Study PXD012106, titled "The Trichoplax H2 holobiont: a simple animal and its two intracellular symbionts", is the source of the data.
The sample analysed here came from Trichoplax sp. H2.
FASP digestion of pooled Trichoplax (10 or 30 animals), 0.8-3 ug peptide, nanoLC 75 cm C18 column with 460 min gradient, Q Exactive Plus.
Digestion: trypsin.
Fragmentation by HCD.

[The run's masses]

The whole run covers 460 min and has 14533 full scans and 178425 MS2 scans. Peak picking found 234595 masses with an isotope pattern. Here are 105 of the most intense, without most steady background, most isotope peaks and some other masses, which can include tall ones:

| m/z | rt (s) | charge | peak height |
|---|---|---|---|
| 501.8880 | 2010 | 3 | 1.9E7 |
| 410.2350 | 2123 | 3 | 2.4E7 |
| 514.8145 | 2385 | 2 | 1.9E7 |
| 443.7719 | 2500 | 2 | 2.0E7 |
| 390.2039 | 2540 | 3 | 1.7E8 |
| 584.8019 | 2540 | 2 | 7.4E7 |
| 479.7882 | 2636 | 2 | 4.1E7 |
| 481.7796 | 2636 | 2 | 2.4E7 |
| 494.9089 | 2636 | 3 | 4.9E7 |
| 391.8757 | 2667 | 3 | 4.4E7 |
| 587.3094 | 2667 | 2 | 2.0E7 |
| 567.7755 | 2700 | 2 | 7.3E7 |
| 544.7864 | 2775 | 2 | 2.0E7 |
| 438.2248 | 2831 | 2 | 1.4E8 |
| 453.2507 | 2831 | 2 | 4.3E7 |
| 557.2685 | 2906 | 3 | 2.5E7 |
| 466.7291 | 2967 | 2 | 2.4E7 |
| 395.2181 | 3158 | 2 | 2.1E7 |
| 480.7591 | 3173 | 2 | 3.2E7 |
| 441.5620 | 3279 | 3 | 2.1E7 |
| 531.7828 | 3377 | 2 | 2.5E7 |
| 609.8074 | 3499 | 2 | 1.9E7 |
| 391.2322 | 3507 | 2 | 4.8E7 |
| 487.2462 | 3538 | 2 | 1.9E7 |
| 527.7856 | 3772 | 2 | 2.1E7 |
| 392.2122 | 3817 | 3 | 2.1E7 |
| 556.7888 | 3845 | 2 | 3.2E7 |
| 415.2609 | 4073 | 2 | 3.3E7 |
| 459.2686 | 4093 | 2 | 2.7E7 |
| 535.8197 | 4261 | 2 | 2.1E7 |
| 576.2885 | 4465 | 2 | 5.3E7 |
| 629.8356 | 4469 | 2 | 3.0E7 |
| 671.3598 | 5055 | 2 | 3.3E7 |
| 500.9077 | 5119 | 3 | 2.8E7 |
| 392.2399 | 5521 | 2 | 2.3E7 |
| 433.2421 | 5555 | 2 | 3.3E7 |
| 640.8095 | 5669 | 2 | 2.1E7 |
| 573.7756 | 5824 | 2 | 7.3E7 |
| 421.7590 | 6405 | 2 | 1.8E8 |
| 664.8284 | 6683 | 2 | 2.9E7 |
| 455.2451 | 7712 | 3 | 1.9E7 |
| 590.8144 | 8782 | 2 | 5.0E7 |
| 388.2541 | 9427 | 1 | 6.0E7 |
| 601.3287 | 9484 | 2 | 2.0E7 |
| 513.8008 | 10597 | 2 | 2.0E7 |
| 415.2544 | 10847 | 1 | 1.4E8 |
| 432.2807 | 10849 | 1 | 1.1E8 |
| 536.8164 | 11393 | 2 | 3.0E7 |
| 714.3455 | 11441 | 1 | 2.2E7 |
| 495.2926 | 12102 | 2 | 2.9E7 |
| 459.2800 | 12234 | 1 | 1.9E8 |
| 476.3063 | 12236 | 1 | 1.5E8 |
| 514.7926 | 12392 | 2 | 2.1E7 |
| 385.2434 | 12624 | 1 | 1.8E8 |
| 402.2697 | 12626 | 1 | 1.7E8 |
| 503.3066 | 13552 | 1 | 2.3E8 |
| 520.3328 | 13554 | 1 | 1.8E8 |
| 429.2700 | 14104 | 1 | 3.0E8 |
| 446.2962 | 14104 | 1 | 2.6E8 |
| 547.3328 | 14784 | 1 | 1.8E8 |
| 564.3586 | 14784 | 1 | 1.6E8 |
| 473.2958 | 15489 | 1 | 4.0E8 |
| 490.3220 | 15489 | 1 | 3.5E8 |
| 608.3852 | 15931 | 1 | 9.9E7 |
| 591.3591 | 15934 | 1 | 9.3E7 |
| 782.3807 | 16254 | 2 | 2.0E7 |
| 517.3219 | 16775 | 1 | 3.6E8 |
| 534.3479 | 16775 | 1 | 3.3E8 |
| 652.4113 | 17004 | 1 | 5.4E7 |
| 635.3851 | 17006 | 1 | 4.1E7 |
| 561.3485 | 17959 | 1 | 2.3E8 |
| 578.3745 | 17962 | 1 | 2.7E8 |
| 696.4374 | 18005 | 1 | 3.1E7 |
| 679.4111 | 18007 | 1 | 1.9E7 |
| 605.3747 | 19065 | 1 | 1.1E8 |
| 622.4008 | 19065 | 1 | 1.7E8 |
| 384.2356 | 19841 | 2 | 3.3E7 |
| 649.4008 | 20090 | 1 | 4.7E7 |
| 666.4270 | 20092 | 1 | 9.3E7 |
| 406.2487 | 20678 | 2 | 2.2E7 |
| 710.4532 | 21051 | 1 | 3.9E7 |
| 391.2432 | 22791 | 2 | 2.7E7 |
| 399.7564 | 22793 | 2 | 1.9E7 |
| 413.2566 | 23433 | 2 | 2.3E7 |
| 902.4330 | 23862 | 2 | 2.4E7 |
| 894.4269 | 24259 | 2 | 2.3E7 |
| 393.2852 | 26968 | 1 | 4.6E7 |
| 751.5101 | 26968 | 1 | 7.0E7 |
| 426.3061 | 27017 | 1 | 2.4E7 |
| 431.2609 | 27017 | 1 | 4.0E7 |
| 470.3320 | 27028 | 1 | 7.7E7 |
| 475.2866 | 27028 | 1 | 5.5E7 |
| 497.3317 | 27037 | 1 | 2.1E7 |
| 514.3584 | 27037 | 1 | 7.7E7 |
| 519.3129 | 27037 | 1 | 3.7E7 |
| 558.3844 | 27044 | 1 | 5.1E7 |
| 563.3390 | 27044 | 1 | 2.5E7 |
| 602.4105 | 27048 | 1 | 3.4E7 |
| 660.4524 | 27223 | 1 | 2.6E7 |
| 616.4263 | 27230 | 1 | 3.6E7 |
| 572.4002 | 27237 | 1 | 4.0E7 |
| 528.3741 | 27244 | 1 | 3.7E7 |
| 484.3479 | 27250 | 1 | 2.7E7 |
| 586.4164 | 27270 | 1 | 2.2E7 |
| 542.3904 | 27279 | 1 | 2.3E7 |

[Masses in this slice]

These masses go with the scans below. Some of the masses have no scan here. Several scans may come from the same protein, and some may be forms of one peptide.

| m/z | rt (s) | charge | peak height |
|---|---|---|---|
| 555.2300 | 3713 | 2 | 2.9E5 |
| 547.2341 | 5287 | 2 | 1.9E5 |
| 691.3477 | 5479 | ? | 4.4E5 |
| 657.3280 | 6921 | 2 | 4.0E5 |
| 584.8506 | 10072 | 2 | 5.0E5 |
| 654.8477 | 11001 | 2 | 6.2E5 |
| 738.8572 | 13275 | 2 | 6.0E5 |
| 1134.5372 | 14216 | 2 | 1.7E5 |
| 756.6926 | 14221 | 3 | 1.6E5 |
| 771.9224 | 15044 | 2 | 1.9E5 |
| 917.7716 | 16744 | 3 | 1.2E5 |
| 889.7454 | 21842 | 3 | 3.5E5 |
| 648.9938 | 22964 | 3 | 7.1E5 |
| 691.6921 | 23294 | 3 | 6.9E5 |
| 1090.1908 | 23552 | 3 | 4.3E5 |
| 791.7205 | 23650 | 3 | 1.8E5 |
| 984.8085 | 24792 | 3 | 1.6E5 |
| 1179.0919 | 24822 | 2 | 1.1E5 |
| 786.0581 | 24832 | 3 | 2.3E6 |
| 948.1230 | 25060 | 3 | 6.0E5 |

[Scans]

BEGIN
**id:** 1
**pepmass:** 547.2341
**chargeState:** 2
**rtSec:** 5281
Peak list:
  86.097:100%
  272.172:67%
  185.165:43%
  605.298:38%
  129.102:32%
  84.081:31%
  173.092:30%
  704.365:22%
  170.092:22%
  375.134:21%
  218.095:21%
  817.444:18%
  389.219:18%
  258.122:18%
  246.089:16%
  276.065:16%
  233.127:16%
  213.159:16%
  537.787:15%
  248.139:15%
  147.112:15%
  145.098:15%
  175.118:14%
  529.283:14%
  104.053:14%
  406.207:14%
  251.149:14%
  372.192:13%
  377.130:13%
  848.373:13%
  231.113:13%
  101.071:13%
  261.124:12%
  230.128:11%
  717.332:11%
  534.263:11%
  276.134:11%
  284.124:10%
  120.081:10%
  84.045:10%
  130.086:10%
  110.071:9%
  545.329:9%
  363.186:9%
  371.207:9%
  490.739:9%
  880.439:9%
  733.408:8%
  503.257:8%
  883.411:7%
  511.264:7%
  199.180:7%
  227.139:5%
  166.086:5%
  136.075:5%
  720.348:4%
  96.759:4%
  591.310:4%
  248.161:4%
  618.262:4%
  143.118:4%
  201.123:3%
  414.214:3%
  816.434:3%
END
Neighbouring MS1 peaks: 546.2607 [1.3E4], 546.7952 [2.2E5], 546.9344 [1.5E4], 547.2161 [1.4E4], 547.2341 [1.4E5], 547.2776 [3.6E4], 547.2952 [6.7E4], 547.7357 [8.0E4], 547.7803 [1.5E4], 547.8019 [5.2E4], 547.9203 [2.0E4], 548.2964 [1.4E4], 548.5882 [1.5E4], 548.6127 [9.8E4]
Proposed peptides: {"NMMVAC(cam)DPR": 0.99}
From: Tubulin beta chain (TRIADDRAFT_22309, B3RS67, Trichoplax adhaerens)
What each peak is:
175.118 → y1
272.172 → y2
618.262 → y5
717.332 → y6
848.373 → y7
246.089 → b2
377.130 → b3
218.095 → a2
104.053 → imm. M
Probably mixed in: QFIVAQGSSR [z=2] - b2 276.134, b3 389.219, y5 534.263, y6 605.298, y7 704.365, y8 817.444

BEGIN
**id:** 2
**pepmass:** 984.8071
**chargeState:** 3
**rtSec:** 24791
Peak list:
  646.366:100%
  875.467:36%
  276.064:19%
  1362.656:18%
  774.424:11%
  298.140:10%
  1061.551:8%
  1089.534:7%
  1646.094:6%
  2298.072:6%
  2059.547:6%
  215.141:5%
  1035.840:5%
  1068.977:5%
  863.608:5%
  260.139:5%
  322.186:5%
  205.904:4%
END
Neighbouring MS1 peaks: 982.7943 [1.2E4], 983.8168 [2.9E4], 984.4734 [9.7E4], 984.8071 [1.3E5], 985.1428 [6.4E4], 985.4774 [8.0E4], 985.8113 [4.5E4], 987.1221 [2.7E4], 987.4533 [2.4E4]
Proposed peptides: {"DC(cam)LSWLALMKEELGDEWTQPNLFR with an M+1 precursor": 0.90}
From: Deoxyribose-phosphate aldolase (TRIADDRAFT_55853, B3RW17, Trichoplax adhaerens)
What each peak is:
322.186 → y2
646.366 → y5
774.424 → y6
875.467 → y7
1061.551 → y8
276.064 → b2

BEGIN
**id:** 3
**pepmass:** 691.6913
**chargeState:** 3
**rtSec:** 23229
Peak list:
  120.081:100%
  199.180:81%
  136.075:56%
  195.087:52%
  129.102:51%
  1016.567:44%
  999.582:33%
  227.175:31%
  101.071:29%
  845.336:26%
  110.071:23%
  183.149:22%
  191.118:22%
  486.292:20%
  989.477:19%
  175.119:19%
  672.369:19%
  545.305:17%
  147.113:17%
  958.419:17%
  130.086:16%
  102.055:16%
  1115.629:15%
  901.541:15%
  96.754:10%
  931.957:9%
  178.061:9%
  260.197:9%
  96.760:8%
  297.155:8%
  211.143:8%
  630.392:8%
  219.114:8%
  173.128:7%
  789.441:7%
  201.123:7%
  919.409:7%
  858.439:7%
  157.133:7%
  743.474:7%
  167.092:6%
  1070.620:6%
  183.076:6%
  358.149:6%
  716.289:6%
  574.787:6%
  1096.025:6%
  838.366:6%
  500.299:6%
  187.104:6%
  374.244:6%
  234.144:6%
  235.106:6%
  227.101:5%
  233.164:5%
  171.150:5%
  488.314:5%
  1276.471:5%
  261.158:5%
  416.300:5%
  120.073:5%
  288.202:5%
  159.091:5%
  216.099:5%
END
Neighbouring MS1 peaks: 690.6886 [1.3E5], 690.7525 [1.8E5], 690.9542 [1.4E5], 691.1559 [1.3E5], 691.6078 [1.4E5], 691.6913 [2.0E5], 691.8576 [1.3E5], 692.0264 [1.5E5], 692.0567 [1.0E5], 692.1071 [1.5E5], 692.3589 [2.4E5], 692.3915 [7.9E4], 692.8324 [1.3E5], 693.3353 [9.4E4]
Proposed peptides: {"GHYTEGAELVDSALDVIRK": 0.99}
From: Tubulin beta chain (TRIADDRAFT_22309, B3RS67, Trichoplax adhaerens)
What each peak is:
147.113 → y1
416.300 → y3
630.392 → y5
743.474 → y6
901.541 → y8
1016.567 → y9
1115.629 → y10
195.087 → b2
358.149 → b3
716.289 → b7
845.336 → b8
958.419 → b9
129.102 → y1-H2O
130.086 → y1-NH3
167.092 → a2
102.055 → imm. E
110.071 → imm. H
136.075 → imm. Y

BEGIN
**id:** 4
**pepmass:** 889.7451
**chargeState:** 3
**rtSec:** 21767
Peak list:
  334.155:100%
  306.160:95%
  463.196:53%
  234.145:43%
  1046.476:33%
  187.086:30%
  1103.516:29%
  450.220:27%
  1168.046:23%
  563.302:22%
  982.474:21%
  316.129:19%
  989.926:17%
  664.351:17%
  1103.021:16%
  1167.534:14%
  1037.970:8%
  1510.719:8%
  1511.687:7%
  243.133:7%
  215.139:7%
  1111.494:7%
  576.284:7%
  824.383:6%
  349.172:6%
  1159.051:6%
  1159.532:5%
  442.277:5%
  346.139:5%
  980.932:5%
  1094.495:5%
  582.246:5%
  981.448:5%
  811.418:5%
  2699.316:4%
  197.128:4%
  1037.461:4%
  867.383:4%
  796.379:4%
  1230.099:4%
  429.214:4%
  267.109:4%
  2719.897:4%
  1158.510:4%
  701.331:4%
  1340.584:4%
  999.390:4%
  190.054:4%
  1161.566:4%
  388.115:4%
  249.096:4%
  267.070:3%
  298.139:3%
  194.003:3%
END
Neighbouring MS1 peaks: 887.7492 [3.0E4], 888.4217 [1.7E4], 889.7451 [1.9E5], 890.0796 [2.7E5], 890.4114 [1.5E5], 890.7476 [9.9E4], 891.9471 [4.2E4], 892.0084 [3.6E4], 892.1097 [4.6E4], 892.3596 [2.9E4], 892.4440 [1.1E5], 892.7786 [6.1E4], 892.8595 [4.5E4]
Proposed peptides: {"FWEIISDEHGLDNEGNFTLTDSK": 0.99}
From: Tubulin beta chain (TRIADDRAFT_22309, B3RS67, Trichoplax adhaerens)
What each peak is:
234.145 → y2
349.172 → y3
450.220 → y4
563.302 → y5
664.351 → y6
811.418 → y7
982.474 → y9
1340.584 → y12
824.383 → y15 2+
989.926 → y18 2+
1046.476 → y19 2+
1103.021 → y20 2+
1167.534 → y21 2+
334.155 → b2
463.196 → b3
576.284 → b4
1094.495 → y10-NH3
980.932 → y18-H2O 2+
1037.461 → y19-H2O 2+
1037.970 → y19-NH3 2+
306.160 → a2
197.128 → internal TL-H2O
215.139 → internal TL
243.133 → internal EI
249.096 → internal EH-H2O
267.109 → internal EH
316.129 → internal WE
429.214 → internal WEI
1103.516 → y20 2+ 13C
1168.046 → y21 2+ 13C

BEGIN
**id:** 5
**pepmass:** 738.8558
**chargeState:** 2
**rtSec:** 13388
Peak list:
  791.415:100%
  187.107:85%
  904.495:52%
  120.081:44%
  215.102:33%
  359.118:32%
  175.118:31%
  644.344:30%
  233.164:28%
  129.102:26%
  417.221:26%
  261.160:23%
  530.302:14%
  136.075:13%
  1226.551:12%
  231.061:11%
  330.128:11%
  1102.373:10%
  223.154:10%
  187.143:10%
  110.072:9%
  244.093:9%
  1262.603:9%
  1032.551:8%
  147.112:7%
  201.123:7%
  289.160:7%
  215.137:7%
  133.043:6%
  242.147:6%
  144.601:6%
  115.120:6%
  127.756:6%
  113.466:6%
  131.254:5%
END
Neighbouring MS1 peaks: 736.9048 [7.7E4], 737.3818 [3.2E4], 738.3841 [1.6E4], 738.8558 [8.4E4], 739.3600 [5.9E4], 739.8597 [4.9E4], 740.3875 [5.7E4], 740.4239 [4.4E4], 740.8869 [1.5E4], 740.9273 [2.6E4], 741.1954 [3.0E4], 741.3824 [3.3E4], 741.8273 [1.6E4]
Proposed peptides: {"DVDDQIFNIQNR": 0.99}
From: Tubulin beta chain (TRIADDRAFT_22309, B3RS67, Trichoplax adhaerens)
What each peak is:
175.118 → y1
289.160 → y2
417.221 → y3
530.302 → y4
644.344 → y5
791.415 → y6
904.495 → y7
1032.551 → y8
1262.603 → y10
215.102 → b2
330.128 → b3
187.107 → a2
231.061 → internal DD
233.164 → internal IF-CO
242.147 → internal QI
244.093 → internal DQ
261.160 → internal IF
359.118 → internal DDQ
120.081 → imm. F

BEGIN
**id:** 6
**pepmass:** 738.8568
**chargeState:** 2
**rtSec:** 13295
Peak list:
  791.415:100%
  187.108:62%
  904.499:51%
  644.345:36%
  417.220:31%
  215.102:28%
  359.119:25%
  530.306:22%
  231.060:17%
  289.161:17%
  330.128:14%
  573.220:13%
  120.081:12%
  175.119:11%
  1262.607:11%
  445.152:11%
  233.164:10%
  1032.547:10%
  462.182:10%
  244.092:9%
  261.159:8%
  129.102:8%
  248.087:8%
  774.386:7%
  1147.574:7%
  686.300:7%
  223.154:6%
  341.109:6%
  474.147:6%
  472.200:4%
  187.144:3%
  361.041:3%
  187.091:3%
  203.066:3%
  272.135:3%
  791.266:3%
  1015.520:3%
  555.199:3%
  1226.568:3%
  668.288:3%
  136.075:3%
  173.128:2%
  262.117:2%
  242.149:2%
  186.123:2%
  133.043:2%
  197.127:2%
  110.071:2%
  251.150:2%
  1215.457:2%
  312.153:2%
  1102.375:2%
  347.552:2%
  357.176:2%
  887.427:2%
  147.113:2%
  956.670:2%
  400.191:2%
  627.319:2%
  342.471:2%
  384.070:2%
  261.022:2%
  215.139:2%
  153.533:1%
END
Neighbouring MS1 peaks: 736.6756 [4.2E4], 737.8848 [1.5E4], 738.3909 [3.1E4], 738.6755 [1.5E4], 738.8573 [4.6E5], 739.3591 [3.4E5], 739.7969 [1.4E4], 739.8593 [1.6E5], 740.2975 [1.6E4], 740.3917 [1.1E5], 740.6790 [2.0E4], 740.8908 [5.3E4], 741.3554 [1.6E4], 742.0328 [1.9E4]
Same precursor as scan 5, but 2 min earlier. Recurring here: that scan's y2, y3, y4, y5, y6, y7, y8 and y10.
Proposed peptides: {"DVDDQIFNIQNR": 0.99}
From: Tubulin beta chain (TRIADDRAFT_22309, B3RS67, Trichoplax adhaerens)
What each peak is:
175.119 → y1
289.161 → y2
417.220 → y3
530.306 → y4
644.345 → y5
791.415 → y6
904.499 → y7
1032.547 → y8
1147.574 → y9
1262.607 → y10
215.102 → b2
330.128 → b3
445.152 → b4
573.220 → b5
686.300 → b6
272.135 → y2-NH3
400.191 → y3-NH3
627.319 → y5-NH3
774.386 → y6-NH3
1015.520 → y8-NH3
555.199 → b5-H2O
668.288 → b6-H2O
187.108 → a2
203.066 → internal DD-CO
231.060 → internal DD
233.164 → internal IF-CO
242.149 → internal QI
244.092 → internal DQ
261.159 → internal IF
262.117 → internal FN
357.176 → internal DQI
359.119 → internal DDQ
472.200 → internal DDQI
120.081 → imm. F

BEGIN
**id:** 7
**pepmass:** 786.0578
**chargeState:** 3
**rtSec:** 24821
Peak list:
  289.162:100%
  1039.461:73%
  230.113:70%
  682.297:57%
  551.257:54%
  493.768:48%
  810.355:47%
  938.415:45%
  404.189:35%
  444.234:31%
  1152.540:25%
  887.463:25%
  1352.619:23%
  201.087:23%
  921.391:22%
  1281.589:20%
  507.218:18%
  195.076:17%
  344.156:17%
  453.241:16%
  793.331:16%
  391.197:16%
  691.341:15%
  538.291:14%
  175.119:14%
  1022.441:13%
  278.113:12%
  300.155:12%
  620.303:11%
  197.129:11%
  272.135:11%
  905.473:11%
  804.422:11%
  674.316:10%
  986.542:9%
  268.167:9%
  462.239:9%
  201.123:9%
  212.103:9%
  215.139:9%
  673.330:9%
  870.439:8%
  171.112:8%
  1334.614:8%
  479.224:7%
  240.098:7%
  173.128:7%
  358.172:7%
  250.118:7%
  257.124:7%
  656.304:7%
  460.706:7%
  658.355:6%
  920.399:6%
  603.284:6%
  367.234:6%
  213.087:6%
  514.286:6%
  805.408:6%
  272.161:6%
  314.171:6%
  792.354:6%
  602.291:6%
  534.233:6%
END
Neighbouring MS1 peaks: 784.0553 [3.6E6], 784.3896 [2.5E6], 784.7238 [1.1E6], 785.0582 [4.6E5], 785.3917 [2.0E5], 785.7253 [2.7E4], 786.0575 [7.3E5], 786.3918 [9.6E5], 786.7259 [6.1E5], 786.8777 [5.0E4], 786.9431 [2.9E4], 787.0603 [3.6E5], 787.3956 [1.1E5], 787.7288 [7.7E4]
Proposed peptides: {"TQNYLALTVAELTQQMFDNR": 0.99}
From: Tubulin beta chain (TRIADDRAFT_22309, B3RS67, Trichoplax adhaerens)
What each peak is:
175.119 → y1
289.162 → y2
404.189 → y3
551.257 → y4
682.297 → y5
810.355 → y6
938.415 → y7
1039.461 → y8
1152.540 → y9
1281.589 → y10
1352.619 → y11
230.113 → b2
344.156 → b3
507.218 → b4
620.303 → b5
691.341 → b6
804.422 → b7
905.473 → b8
272.135 → y2-NH3
534.233 → y4-NH3
793.331 → y6-NH3
920.399 → y7-H2O
921.391 → y7-NH3
460.706 → y7-H2O 2+
1022.441 → y8-NH3
1334.614 → y11-H2O
212.103 → b2-H2O
213.087 → b2-NH3
602.291 → b5-H2O
673.330 → b6-H2O
674.316 → b6-NH3
887.463 → b8-H2O
479.224 → a4
171.112 → internal VA
173.128 → internal TV-CO
197.129 → internal LT-H2O
201.087 → internal AE
201.123 → internal TV
215.139 → internal LT
250.118 → internal NY-CO
257.124 → internal QQ
272.161 → internal TVA
278.113 → internal NY
300.155 → internal VAE
314.171 → internal AEL
358.172 → internal TQQ
391.197 → internal NYL

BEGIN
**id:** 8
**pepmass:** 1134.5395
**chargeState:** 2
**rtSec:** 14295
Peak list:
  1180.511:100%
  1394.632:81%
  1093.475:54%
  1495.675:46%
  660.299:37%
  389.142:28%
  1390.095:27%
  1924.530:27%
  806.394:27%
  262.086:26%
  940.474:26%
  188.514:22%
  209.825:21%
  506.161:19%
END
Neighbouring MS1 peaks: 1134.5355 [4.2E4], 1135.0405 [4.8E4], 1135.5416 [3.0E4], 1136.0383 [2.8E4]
Proposed peptides: {"AVTC(cam)LDLTTLSGDDTETNVSR": 0.90}
From: Deoxyribose-phosphate aldolase (TRIADDRAFT_55853, B3RW17, Trichoplax adhaerens)
What each peak is:
806.394 → y7
1093.475 → y10
1180.511 → y11
1394.632 → y13
1495.675 → y14
660.299 → b6
262.086 → internal TC(cam)

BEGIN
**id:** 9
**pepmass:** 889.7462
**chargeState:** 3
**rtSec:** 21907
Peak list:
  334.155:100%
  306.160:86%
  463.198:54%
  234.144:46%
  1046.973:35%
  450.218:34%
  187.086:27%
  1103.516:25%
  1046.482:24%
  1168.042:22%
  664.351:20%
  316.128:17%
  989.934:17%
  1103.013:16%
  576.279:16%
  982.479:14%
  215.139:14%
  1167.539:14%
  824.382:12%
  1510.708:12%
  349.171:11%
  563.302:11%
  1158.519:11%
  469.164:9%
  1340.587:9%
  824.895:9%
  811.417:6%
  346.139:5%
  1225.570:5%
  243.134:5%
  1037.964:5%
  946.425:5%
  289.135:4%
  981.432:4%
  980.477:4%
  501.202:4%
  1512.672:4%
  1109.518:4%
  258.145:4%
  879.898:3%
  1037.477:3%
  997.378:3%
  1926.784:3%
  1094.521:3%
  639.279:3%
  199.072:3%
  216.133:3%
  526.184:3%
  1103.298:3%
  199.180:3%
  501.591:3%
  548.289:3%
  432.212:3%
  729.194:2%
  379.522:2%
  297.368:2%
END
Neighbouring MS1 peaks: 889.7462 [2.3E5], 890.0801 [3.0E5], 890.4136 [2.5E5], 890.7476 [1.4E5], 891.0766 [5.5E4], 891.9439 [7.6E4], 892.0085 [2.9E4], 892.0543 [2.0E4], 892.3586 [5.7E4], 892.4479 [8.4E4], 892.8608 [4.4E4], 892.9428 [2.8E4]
The same precursor as scan 4, but 2 min later. Recurring here: scan 4's y7, y9, y12, y15 2+, y18 2+, y19 2+, y20 2+ and y21 2+.
Proposed peptides: {"FWEIISDEHGLDNEGNFTLTDSK": 0.99}
From: Tubulin beta chain (TRIADDRAFT_22309, B3RS67, Trichoplax adhaerens)
What each peak is:
234.144 → y2
349.171 → y3
450.218 → y4
563.302 → y5
664.351 → y6
811.417 → y7
982.479 → y9
1225.570 → y11
1340.587 → y12
1510.708 → y14
824.382 → y15 2+
946.425 → y17 2+
989.934 → y18 2+
1046.482 → y19 2+
1103.013 → y20 2+
1167.539 → y21 2+
334.155 → b2
463.198 → b3
576.279 → b4
1109.518 → b19 2+
216.133 → y2-H2O
432.212 → y4-H2O
879.898 → y16-H2O 2+
1037.477 → y19-H2O 2+
1037.964 → y19-NH3 2+
306.160 → a2
548.289 → a4
215.139 → internal TL
243.134 → internal EI
316.128 → internal WE
469.164 → internal SDEH
1103.516 → y20 2+ 13C
1168.042 → y21 2+ 13C

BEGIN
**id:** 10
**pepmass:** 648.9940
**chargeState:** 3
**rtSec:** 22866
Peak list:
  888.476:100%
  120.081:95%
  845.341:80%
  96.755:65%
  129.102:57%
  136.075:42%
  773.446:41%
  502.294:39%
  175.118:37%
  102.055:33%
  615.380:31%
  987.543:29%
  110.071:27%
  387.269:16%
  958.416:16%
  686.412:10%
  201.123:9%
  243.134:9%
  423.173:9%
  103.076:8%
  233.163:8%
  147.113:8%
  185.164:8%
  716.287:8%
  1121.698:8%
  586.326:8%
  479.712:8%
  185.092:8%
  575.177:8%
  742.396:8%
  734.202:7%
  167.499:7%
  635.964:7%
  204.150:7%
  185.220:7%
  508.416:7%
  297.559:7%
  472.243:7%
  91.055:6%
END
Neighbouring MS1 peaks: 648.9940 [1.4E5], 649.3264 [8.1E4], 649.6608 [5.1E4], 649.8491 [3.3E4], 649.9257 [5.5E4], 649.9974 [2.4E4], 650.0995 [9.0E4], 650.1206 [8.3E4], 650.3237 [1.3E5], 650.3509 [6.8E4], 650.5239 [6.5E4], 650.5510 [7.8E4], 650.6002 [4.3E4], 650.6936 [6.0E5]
Relative to scan 3, the neutral mass is about 128.09 Da lighter. Recurring here: scan 3's b7, b8 and b9. Moved by the same mass: scan 3's y5 to 502.294 (y4 here), y6 to 615.380 (y5 here), y8 to 773.446 (y7 here), y9 to 888.476 (y8 here), y10 to 987.543 (y9 here).
Proposed peptides: {"GHYTEGAELVDSALDVIR": 0.99}
From: Tubulin beta chain (TRIADDRAFT_22309, B3RS67, Trichoplax adhaerens)
What each peak is:
175.118 → y1
387.269 → y3
502.294 → y4
615.380 → y5
686.412 → y6
773.446 → y7
888.476 → y8
987.543 → y9
716.287 → b7
845.341 → b8
423.173 → b8 2+
958.416 → b9
479.712 → b9 2+
243.134 → y4-NH3 2+
102.055 → imm. E
110.071 → imm. H
136.075 → imm. Y

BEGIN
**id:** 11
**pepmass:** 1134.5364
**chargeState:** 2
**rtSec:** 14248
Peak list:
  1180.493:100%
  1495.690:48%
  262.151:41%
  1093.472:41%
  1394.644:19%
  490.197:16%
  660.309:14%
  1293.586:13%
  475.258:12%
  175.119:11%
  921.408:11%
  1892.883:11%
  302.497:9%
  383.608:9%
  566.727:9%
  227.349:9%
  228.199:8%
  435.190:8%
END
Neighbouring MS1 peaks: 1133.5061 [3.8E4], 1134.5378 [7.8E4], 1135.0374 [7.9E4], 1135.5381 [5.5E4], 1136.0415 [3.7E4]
The same precursor as scan 8. Recurring here: that scan's b6, y10, y11, y13 and y14.
Proposed peptides: {"AVTC(cam)LDLTTLSGDDTETNVSR": 0.90}
From: Deoxyribose-phosphate aldolase (TRIADDRAFT_55853, B3RW17, Trichoplax adhaerens)
What each peak is:
175.119 → y1
262.151 → y2
475.258 → y4
1093.472 → y10
1180.493 → y11
1293.586 → y12
1394.644 → y13
1495.690 → y14
660.309 → b6
490.197 → internal TC(cam)LD

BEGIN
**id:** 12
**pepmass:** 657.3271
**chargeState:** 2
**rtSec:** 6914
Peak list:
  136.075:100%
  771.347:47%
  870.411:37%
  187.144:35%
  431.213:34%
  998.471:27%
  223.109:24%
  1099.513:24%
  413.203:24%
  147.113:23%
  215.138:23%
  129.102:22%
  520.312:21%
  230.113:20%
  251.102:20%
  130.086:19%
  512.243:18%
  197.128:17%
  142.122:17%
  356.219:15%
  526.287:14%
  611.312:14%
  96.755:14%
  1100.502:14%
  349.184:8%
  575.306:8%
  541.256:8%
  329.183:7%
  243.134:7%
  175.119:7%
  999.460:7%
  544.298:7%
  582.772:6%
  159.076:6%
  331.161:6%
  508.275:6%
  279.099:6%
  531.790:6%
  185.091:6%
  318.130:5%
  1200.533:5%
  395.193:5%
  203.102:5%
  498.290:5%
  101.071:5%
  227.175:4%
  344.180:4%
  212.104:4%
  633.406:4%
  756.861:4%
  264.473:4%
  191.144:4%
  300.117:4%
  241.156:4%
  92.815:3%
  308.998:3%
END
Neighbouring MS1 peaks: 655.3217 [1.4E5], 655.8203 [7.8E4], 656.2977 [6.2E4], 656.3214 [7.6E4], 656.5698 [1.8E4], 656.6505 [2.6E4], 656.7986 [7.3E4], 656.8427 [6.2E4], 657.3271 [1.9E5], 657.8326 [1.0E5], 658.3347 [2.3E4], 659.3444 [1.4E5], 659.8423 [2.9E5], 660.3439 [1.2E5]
Proposed peptides: {"ITTGAVC(cam)VYSSR": 0.99}
From: Deoxyribose-phosphate aldolase (TRIADDRAFT_55853, B3RW17, Trichoplax adhaerens)
What each peak is:
175.119 → y1
349.184 → y3
512.243 → y4
611.312 → y5
771.347 → y6
870.411 → y7
998.471 → y9
1099.513 → y10
215.138 → b2
541.256 → y10-H2O 2+
197.128 → b2-H2O
187.144 → a2
159.076 → internal TG
185.091 → internal TT-H2O
203.102 → internal TT
212.104 → internal TGA-H2O
223.109 → internal YS-CO
230.113 → internal TGA
251.102 → internal YS
329.183 → internal TGAV
331.161 → internal TTGA
136.075 → imm. Y

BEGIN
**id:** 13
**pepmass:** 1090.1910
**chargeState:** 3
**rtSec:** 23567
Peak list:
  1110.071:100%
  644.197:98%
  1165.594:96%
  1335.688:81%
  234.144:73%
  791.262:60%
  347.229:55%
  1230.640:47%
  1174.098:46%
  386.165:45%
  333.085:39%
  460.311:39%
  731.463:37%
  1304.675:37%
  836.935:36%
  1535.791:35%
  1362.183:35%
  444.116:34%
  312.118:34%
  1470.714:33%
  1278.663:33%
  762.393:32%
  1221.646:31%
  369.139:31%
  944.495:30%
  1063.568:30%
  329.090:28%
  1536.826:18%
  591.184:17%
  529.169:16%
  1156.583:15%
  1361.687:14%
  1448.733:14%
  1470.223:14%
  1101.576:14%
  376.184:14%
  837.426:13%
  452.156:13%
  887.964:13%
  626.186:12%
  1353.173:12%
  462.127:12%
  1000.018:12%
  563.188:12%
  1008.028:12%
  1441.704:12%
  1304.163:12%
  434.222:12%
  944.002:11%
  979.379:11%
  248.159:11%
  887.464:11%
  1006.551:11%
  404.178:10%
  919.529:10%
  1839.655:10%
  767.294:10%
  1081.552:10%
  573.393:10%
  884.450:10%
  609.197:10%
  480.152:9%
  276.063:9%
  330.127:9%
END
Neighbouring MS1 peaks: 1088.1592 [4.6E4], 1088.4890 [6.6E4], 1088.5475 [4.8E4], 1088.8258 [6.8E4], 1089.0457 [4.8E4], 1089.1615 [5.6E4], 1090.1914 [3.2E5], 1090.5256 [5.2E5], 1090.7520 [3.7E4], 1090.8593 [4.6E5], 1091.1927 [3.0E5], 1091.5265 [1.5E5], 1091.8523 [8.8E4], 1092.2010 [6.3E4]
Proposed peptides: {"EAEGC(cam)DFLQGFQLTHSLGGGTGSGMGTLLISK": 0.99}
From: Tubulin beta chain (TRIADDRAFT_22309, B3RS67, Trichoplax adhaerens)
What each peak is:
234.144 → y2
347.229 → y3
460.311 → y4
573.393 → y5
731.463 → y7
919.529 → y9
1006.551 → y10
1063.568 → y11
1221.646 → y13
1278.663 → y14
1335.688 → y15
1535.791 → y17
836.935 → y18 2+
887.464 → y19 2+
944.002 → y20 2+
1008.028 → y21 2+
1081.552 → y22 2+
1110.071 → y23 2+
1174.098 → y24 2+
1230.640 → y25 2+
1304.163 → y26 2+
1361.687 → y27 2+
1441.704 → y28 2+
1470.223 → y29 2+
330.127 → b3
1165.594 → y24-NH3 2+
1353.173 → y27-NH3 2+
312.118 → b3-H2O
369.139 → b4-H2O
529.169 → b5-H2O
644.197 → b6-H2O
791.262 → b7-H2O
276.063 → internal C(cam)D
333.085 → internal GC(cam)D
376.184 → internal DFL
462.127 → internal EGC(cam)D
480.152 → internal GC(cam)DF
887.964 → y19 2+ 13C
1362.183 → y27 2+ 13C
1470.714 → y29 2+ 13C

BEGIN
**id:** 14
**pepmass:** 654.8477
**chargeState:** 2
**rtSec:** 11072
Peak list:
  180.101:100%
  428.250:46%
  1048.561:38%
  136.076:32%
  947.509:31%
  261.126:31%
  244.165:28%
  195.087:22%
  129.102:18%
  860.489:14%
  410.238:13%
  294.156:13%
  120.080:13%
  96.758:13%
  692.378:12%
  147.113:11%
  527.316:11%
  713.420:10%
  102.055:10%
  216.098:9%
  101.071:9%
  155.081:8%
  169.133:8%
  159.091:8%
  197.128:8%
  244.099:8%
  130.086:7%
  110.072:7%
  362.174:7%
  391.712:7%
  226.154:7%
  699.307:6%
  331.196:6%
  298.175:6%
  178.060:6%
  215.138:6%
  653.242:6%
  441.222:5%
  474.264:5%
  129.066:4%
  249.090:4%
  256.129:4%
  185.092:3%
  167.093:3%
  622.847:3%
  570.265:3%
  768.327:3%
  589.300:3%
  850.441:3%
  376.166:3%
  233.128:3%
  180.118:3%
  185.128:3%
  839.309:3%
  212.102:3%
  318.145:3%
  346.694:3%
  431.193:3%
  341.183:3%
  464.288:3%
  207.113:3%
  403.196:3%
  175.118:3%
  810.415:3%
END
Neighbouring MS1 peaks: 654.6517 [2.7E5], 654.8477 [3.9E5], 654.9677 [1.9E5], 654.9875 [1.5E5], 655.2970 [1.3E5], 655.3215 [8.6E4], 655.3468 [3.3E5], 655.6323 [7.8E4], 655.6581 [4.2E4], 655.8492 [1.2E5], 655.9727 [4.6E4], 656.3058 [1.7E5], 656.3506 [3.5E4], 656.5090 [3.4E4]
Proposed peptides: {"IM(ox)TSFSVVPSPK": 0.99}
From: Tubulin beta chain (TRIADDRAFT_22309, B3RS67, Trichoplax adhaerens)
What each peak is:
147.113 → y1
244.165 → y2
331.196 → y3
428.250 → y4
527.316 → y5
713.420 → y7
860.489 → y8
947.509 → y9
474.264 → y9 2+
1048.561 → y10
261.126 → b2
362.174 → b3
129.102 → y1-H2O
130.086 → y1-NH3
226.154 → y2-H2O
410.238 → y4-H2O
589.300 → y11-H2O 2+
197.128 → b2-CH4SO
298.175 → b3-CH4SO
431.193 → b4-H2O
233.128 → a2
622.847 → parent-CH4SO 2+
185.092 → internal PS
249.090 → internal M(ox)T
120.080 → imm. F
Probably mixed in: GHVFEESQTPGTPMFAVK [z=3] - b2 195.087, b3 294.156, b4 441.222, y4 464.288, b5 570.265, y6 692.378, b6 699.307

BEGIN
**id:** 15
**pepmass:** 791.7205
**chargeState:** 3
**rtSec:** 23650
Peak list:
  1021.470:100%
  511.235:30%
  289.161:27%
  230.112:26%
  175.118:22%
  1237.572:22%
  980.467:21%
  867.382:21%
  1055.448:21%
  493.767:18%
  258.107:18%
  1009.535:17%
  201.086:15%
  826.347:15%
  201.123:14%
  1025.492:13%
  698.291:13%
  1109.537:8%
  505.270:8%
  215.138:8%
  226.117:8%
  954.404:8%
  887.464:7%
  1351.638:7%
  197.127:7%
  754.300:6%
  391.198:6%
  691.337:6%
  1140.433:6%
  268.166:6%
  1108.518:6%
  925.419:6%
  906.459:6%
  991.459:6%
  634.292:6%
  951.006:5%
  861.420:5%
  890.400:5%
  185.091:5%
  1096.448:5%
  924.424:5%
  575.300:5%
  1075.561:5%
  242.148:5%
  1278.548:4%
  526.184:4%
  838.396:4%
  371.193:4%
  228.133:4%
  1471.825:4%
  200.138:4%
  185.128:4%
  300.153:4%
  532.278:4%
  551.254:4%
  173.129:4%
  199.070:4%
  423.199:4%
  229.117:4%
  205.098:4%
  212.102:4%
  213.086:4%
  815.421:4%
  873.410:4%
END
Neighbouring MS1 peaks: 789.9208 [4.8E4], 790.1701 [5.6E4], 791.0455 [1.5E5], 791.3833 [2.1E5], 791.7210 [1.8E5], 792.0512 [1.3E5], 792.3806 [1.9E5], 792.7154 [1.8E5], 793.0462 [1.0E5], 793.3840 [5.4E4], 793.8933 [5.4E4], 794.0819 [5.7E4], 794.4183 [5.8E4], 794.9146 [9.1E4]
Proposed peptides: {"TQNYLALTVAELTQQM(ox)FDNR with an M+1 precursor": 0.98}
From: Tubulin beta chain (TRIADDRAFT_22309, B3RS67, Trichoplax adhaerens)
What each peak is:
175.118 → y1
289.161 → y2
551.254 → y4
698.291 → y5
826.347 → y6
954.404 → y7
1055.448 → y8
230.112 → b2
691.337 → b6
634.292 → y5-CH4SO
991.459 → y8-CH4SO
212.102 → b2-H2O
213.086 → b2-NH3
887.464 → b8-H2O
300.153 → internal VAE
391.198 → internal NYL

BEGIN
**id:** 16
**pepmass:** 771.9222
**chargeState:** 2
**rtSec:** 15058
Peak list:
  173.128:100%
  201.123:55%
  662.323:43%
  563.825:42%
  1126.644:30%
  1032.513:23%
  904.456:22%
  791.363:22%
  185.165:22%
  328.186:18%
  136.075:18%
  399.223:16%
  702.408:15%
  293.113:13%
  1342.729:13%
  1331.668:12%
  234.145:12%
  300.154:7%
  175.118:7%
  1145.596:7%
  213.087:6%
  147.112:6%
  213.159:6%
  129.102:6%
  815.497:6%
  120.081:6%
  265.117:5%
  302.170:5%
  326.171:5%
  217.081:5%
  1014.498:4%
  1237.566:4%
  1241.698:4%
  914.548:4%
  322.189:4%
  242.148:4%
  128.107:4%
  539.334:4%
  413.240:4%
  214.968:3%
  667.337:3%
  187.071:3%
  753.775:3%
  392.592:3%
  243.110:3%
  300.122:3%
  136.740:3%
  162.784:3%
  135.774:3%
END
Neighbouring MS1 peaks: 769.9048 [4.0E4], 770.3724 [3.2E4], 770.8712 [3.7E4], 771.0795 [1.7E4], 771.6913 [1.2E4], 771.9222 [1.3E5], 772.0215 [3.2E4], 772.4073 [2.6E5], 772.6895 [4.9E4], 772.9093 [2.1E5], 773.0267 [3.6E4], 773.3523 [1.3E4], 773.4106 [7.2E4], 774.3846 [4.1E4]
Proposed peptides: {"TVTDPDVINQLISK": 0.99}
From: Complex 1 LYR protein domain-containing protein (TRIADDRAFT_30723, B3S7F9, Trichoplax adhaerens)
What each peak is:
147.112 → y1
234.145 → y2
702.408 → y6
815.497 → y7
1126.644 → y10
563.825 → y10 2+
1342.729 → y12
201.123 → b2
302.170 → b3
129.102 → y1-H2O
173.128 → a2
213.087 → internal DP
217.081 → internal TD
242.148 → internal QL
243.110 → internal NQ
667.337 → internal PDVINQ
Probably mixed in: LVDALQLEPNEFR [z=2] - y1 175.118, b2 213.159, y2 322.189, b3 328.186, b4 399.223, y5 662.323, y6 791.363, y7 904.456, y8 1032.513, y9 1145.596

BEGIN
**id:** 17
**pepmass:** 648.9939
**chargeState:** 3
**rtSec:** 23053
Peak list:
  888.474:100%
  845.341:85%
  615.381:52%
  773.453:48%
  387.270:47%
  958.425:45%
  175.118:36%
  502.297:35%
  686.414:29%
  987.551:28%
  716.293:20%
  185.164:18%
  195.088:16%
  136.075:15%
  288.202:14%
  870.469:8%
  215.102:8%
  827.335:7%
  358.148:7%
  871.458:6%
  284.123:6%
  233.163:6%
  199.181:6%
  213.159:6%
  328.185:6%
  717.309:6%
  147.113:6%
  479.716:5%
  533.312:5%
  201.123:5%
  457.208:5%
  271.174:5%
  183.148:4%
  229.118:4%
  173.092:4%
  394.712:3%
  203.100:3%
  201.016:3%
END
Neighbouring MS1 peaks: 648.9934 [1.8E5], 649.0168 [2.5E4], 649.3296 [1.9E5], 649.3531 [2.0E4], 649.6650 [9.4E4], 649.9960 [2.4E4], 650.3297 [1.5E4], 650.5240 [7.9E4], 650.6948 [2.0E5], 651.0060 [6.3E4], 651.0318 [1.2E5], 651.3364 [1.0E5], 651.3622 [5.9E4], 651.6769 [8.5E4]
Same precursor as scan 10, but 3 min later. The peaks in common include that scan's y1, y3, y4, y5, y6, y7, y8 and y9.
Proposed peptides: {"GHYTEGAELVDSALDVIR": 0.99}
From: Tubulin beta chain (TRIADDRAFT_22309, B3RS67, Trichoplax adhaerens)
What each peak is:
175.118 → y1
288.202 → y2
387.270 → y3
502.297 → y4
615.381 → y5
686.414 → y6
773.453 → y7
888.474 → y8
987.551 → y9
195.088 → b2
358.148 → b3
716.293 → b7
845.341 → b8
958.425 → b9
479.716 → b9 2+
271.174 → y2-NH3
870.469 → y8-H2O
871.458 → y8-NH3
827.335 → b8-H2O
185.164 → internal LV-CO
201.123 → internal LD-CO
213.159 → internal LV
215.102 → internal VD
229.118 → internal LD
328.185 → internal LVD
136.075 → imm. Y

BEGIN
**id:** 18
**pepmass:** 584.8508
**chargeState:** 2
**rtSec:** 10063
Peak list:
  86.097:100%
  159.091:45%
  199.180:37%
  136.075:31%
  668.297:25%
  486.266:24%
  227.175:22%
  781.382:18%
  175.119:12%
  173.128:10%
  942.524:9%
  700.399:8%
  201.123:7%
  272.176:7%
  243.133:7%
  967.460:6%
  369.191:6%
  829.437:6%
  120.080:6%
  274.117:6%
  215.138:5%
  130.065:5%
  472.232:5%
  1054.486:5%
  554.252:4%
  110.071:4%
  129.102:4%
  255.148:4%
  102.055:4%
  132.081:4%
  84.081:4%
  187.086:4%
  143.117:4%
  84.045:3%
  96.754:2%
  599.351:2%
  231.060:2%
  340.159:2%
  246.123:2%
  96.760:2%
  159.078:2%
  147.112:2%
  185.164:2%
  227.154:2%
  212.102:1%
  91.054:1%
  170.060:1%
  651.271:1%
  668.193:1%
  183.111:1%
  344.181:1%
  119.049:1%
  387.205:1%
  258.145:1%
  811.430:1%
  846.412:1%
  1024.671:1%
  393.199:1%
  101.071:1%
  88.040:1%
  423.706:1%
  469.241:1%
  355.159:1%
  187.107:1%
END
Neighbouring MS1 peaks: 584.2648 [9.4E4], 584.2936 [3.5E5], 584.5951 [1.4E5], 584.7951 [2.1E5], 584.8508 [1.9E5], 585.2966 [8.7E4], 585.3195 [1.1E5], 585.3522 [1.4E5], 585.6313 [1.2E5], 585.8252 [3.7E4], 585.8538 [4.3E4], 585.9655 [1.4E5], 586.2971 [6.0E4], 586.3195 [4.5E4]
Proposed peptides: {"LIIETLPNQK": 0.99}
From: Complex 1 LYR protein domain-containing protein (TRIADDRAFT_30723, B3S7F9, Trichoplax adhaerens)
What each peak is:
147.112 → y1
486.266 → y4
599.351 → y5
700.399 → y6
829.437 → y7
942.524 → y8
227.175 → b2
129.102 → y1-H2O
258.145 → y2-NH3
469.241 → y4-NH3
811.430 → y7-H2O
199.180 → a2
212.102 → internal PN
215.138 → internal TL
243.133 → internal IE
340.159 → internal PNQ
344.181 → internal IET
84.045 → imm. E-H2O
84.081 → imm. K-NH3
86.097 → imm. L/I
101.071 → imm. Q
102.055 → imm. E
Probably mixed in: ISWINSYER [z=2] - y1 175.119, b2 201.123, b3 387.205, y4 554.252, y5 668.297, y6 781.382, y7 967.460, y8 1054.486

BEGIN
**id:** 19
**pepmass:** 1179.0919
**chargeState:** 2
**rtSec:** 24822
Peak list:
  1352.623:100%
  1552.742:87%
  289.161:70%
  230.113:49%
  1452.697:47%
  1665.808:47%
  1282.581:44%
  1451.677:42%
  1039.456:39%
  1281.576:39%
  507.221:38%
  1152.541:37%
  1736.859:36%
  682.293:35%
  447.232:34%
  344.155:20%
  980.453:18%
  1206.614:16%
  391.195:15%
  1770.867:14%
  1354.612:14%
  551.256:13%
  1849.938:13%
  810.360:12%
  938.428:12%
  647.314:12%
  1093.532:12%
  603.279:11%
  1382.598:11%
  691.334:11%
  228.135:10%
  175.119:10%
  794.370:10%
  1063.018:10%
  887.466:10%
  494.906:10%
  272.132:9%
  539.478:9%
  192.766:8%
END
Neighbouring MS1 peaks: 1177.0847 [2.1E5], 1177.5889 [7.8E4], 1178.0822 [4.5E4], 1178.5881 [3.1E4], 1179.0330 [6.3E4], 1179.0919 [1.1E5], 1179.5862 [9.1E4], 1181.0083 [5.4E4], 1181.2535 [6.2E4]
Proposed peptides: {"TQNYLALTVAELTQQMFDNR with an M+1 precursor": 0.90}
From: Tubulin beta chain (TRIADDRAFT_22309, B3RS67, Trichoplax adhaerens)
What each peak is:
175.119 → y1
289.161 → y2
551.256 → y4
682.293 → y5
810.360 → y6
938.428 → y7
1039.456 → y8
1152.541 → y9
1281.576 → y10
1352.623 → y11
1451.677 → y12
1552.742 → y13
1665.808 → y14
1736.859 → y15
1849.938 → y16
230.113 → b2
344.155 → b3
507.221 → b4
691.334 → b6
272.132 → y2-NH3
603.279 → b5-NH3
887.466 → b8-H2O
391.195 → internal NYL
1282.581 → y10 13C

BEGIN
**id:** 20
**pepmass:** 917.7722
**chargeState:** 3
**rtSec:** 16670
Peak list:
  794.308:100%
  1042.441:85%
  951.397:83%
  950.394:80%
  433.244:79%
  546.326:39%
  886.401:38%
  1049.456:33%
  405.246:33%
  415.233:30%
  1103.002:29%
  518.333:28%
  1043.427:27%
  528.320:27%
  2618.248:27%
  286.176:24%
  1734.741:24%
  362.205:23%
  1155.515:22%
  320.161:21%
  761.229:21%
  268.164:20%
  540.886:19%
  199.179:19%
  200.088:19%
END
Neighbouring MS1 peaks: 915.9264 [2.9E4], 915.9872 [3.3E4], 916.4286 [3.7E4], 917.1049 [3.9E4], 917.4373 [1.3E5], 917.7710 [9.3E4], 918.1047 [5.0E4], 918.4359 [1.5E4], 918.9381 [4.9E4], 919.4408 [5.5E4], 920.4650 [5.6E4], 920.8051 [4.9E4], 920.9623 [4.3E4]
Proposed peptides: none found

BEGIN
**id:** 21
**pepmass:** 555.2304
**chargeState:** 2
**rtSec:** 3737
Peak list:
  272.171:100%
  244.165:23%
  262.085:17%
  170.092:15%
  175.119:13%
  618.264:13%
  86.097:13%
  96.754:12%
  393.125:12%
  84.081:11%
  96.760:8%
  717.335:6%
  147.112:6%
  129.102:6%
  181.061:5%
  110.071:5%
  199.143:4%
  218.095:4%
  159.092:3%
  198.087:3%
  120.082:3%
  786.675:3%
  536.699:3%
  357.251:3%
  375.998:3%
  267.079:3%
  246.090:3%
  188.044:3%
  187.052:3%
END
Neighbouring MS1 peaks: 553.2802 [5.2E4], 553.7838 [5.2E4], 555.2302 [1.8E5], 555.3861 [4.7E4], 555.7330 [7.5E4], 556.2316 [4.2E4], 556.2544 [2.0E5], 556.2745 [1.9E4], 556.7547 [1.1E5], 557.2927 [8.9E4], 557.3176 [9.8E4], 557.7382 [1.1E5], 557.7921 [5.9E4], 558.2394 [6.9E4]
Compared with scan 1, this peptide measures about 15.99 Da heavier. Recurring here: scan 1's b2, y1, y2, y5 and y6. Shifted by that mass: that scan's b3 to 393.125.
Proposed peptides: {"NMM(ox)VAC(cam)DPR": 0.65, "NM(ox)MVAC(cam)DPR": 0.30}
The peaks do not settle the modification site.
From: Tubulin beta chain (TRIADDRAFT_22309, B3RS67, Trichoplax adhaerens)
What each peak is (best match):
175.119 → y1
272.171 → y2
618.264 → y5
717.335 → y6
246.090 → b2
393.125 → b3
218.095 → a2

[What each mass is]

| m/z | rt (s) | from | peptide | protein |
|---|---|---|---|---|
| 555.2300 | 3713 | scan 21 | NMM(ox)VAC(cam)DPR (site uncertain) | Tubulin beta chain (B3RS67) |
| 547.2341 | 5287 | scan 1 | NMMVAC(cam)DPR | Tubulin beta chain (B3RS67) |
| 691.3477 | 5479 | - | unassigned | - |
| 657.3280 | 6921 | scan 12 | ITTGAVC(cam)VYSSR | Deoxyribose-phosphate aldolase (B3RW17) |
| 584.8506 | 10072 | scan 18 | LIIETLPNQK | Complex 1 LYR protein domain-containing protein (B3S7F9) |
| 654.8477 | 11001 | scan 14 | IM(ox)TSFSVVPSPK | Tubulin beta chain (B3RS67) |
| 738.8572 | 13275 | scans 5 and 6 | DVDDQIFNIQNR | Tubulin beta chain (B3RS67) |
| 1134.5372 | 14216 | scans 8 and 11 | AVTC(cam)LDLTTLSGDDTETNVSR | Deoxyribose-phosphate aldolase (B3RW17) |
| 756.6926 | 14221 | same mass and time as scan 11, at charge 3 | AVTC(cam)LDLTTLSGDDTETNVSR | Deoxyribose-phosphate aldolase (B3RW17) |
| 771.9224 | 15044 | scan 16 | TVTDPDVINQLISK | Complex 1 LYR protein domain-containing protein (B3S7F9) |
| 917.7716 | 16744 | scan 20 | unassigned | - |
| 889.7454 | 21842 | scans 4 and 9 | FWEIISDEHGLDNEGNFTLTDSK | Tubulin beta chain (B3RS67) |
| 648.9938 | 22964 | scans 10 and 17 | GHYTEGAELVDSALDVIR | Tubulin beta chain (B3RS67) |
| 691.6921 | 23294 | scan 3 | GHYTEGAELVDSALDVIRK | Tubulin beta chain (B3RS67) |
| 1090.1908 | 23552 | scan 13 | EAEGC(cam)DFLQGFQLTHSLGGGTGSGMGTLLISK | Tubulin beta chain (B3RS67) |
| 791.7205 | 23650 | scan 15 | TQNYLALTVAELTQQM(ox)FDNR with an M+1 precursor | Tubulin beta chain (B3RS67) |
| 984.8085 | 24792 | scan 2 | DC(cam)LSWLALMKEELGDEWTQPNLFR with an M+1 precursor | Deoxyribose-phosphate aldolase (B3RW17) |
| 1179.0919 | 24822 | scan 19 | TQNYLALTVAELTQQMFDNR with an M+1 precursor | Tubulin beta chain (B3RS67) |
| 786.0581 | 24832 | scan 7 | TQNYLALTVAELTQQMFDNR | Tubulin beta chain (B3RS67) |
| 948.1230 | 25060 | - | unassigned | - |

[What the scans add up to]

- Scans 1, 3, 4, 5, 6, 7, 9, 10, 13, 14, 15, 17, 19 and 21: 8 peptides of Tubulin beta chain (TRIADDRAFT_22309, B3RS67, Trichoplax adhaerens). These scans cover residues 20-42, 107-157, 166-177, 281-309 and 328-339 of its 450 residues.
- Scans 2, 8, 11 and 12: 3 peptides of Deoxyribose-phosphate aldolase (TRIADDRAFT_55853, B3RW17, Trichoplax adhaerens). These scans cover residues 52-72, 96-107 and 266-289 of its 332 residues.
- Scans 16 and 18: 2 peptides of Complex 1 LYR protein domain-containing protein (TRIADDRAFT_30723, B3S7F9, Trichoplax adhaerens). These scans cover residues 45-58 and 81-90 of its 92 residues.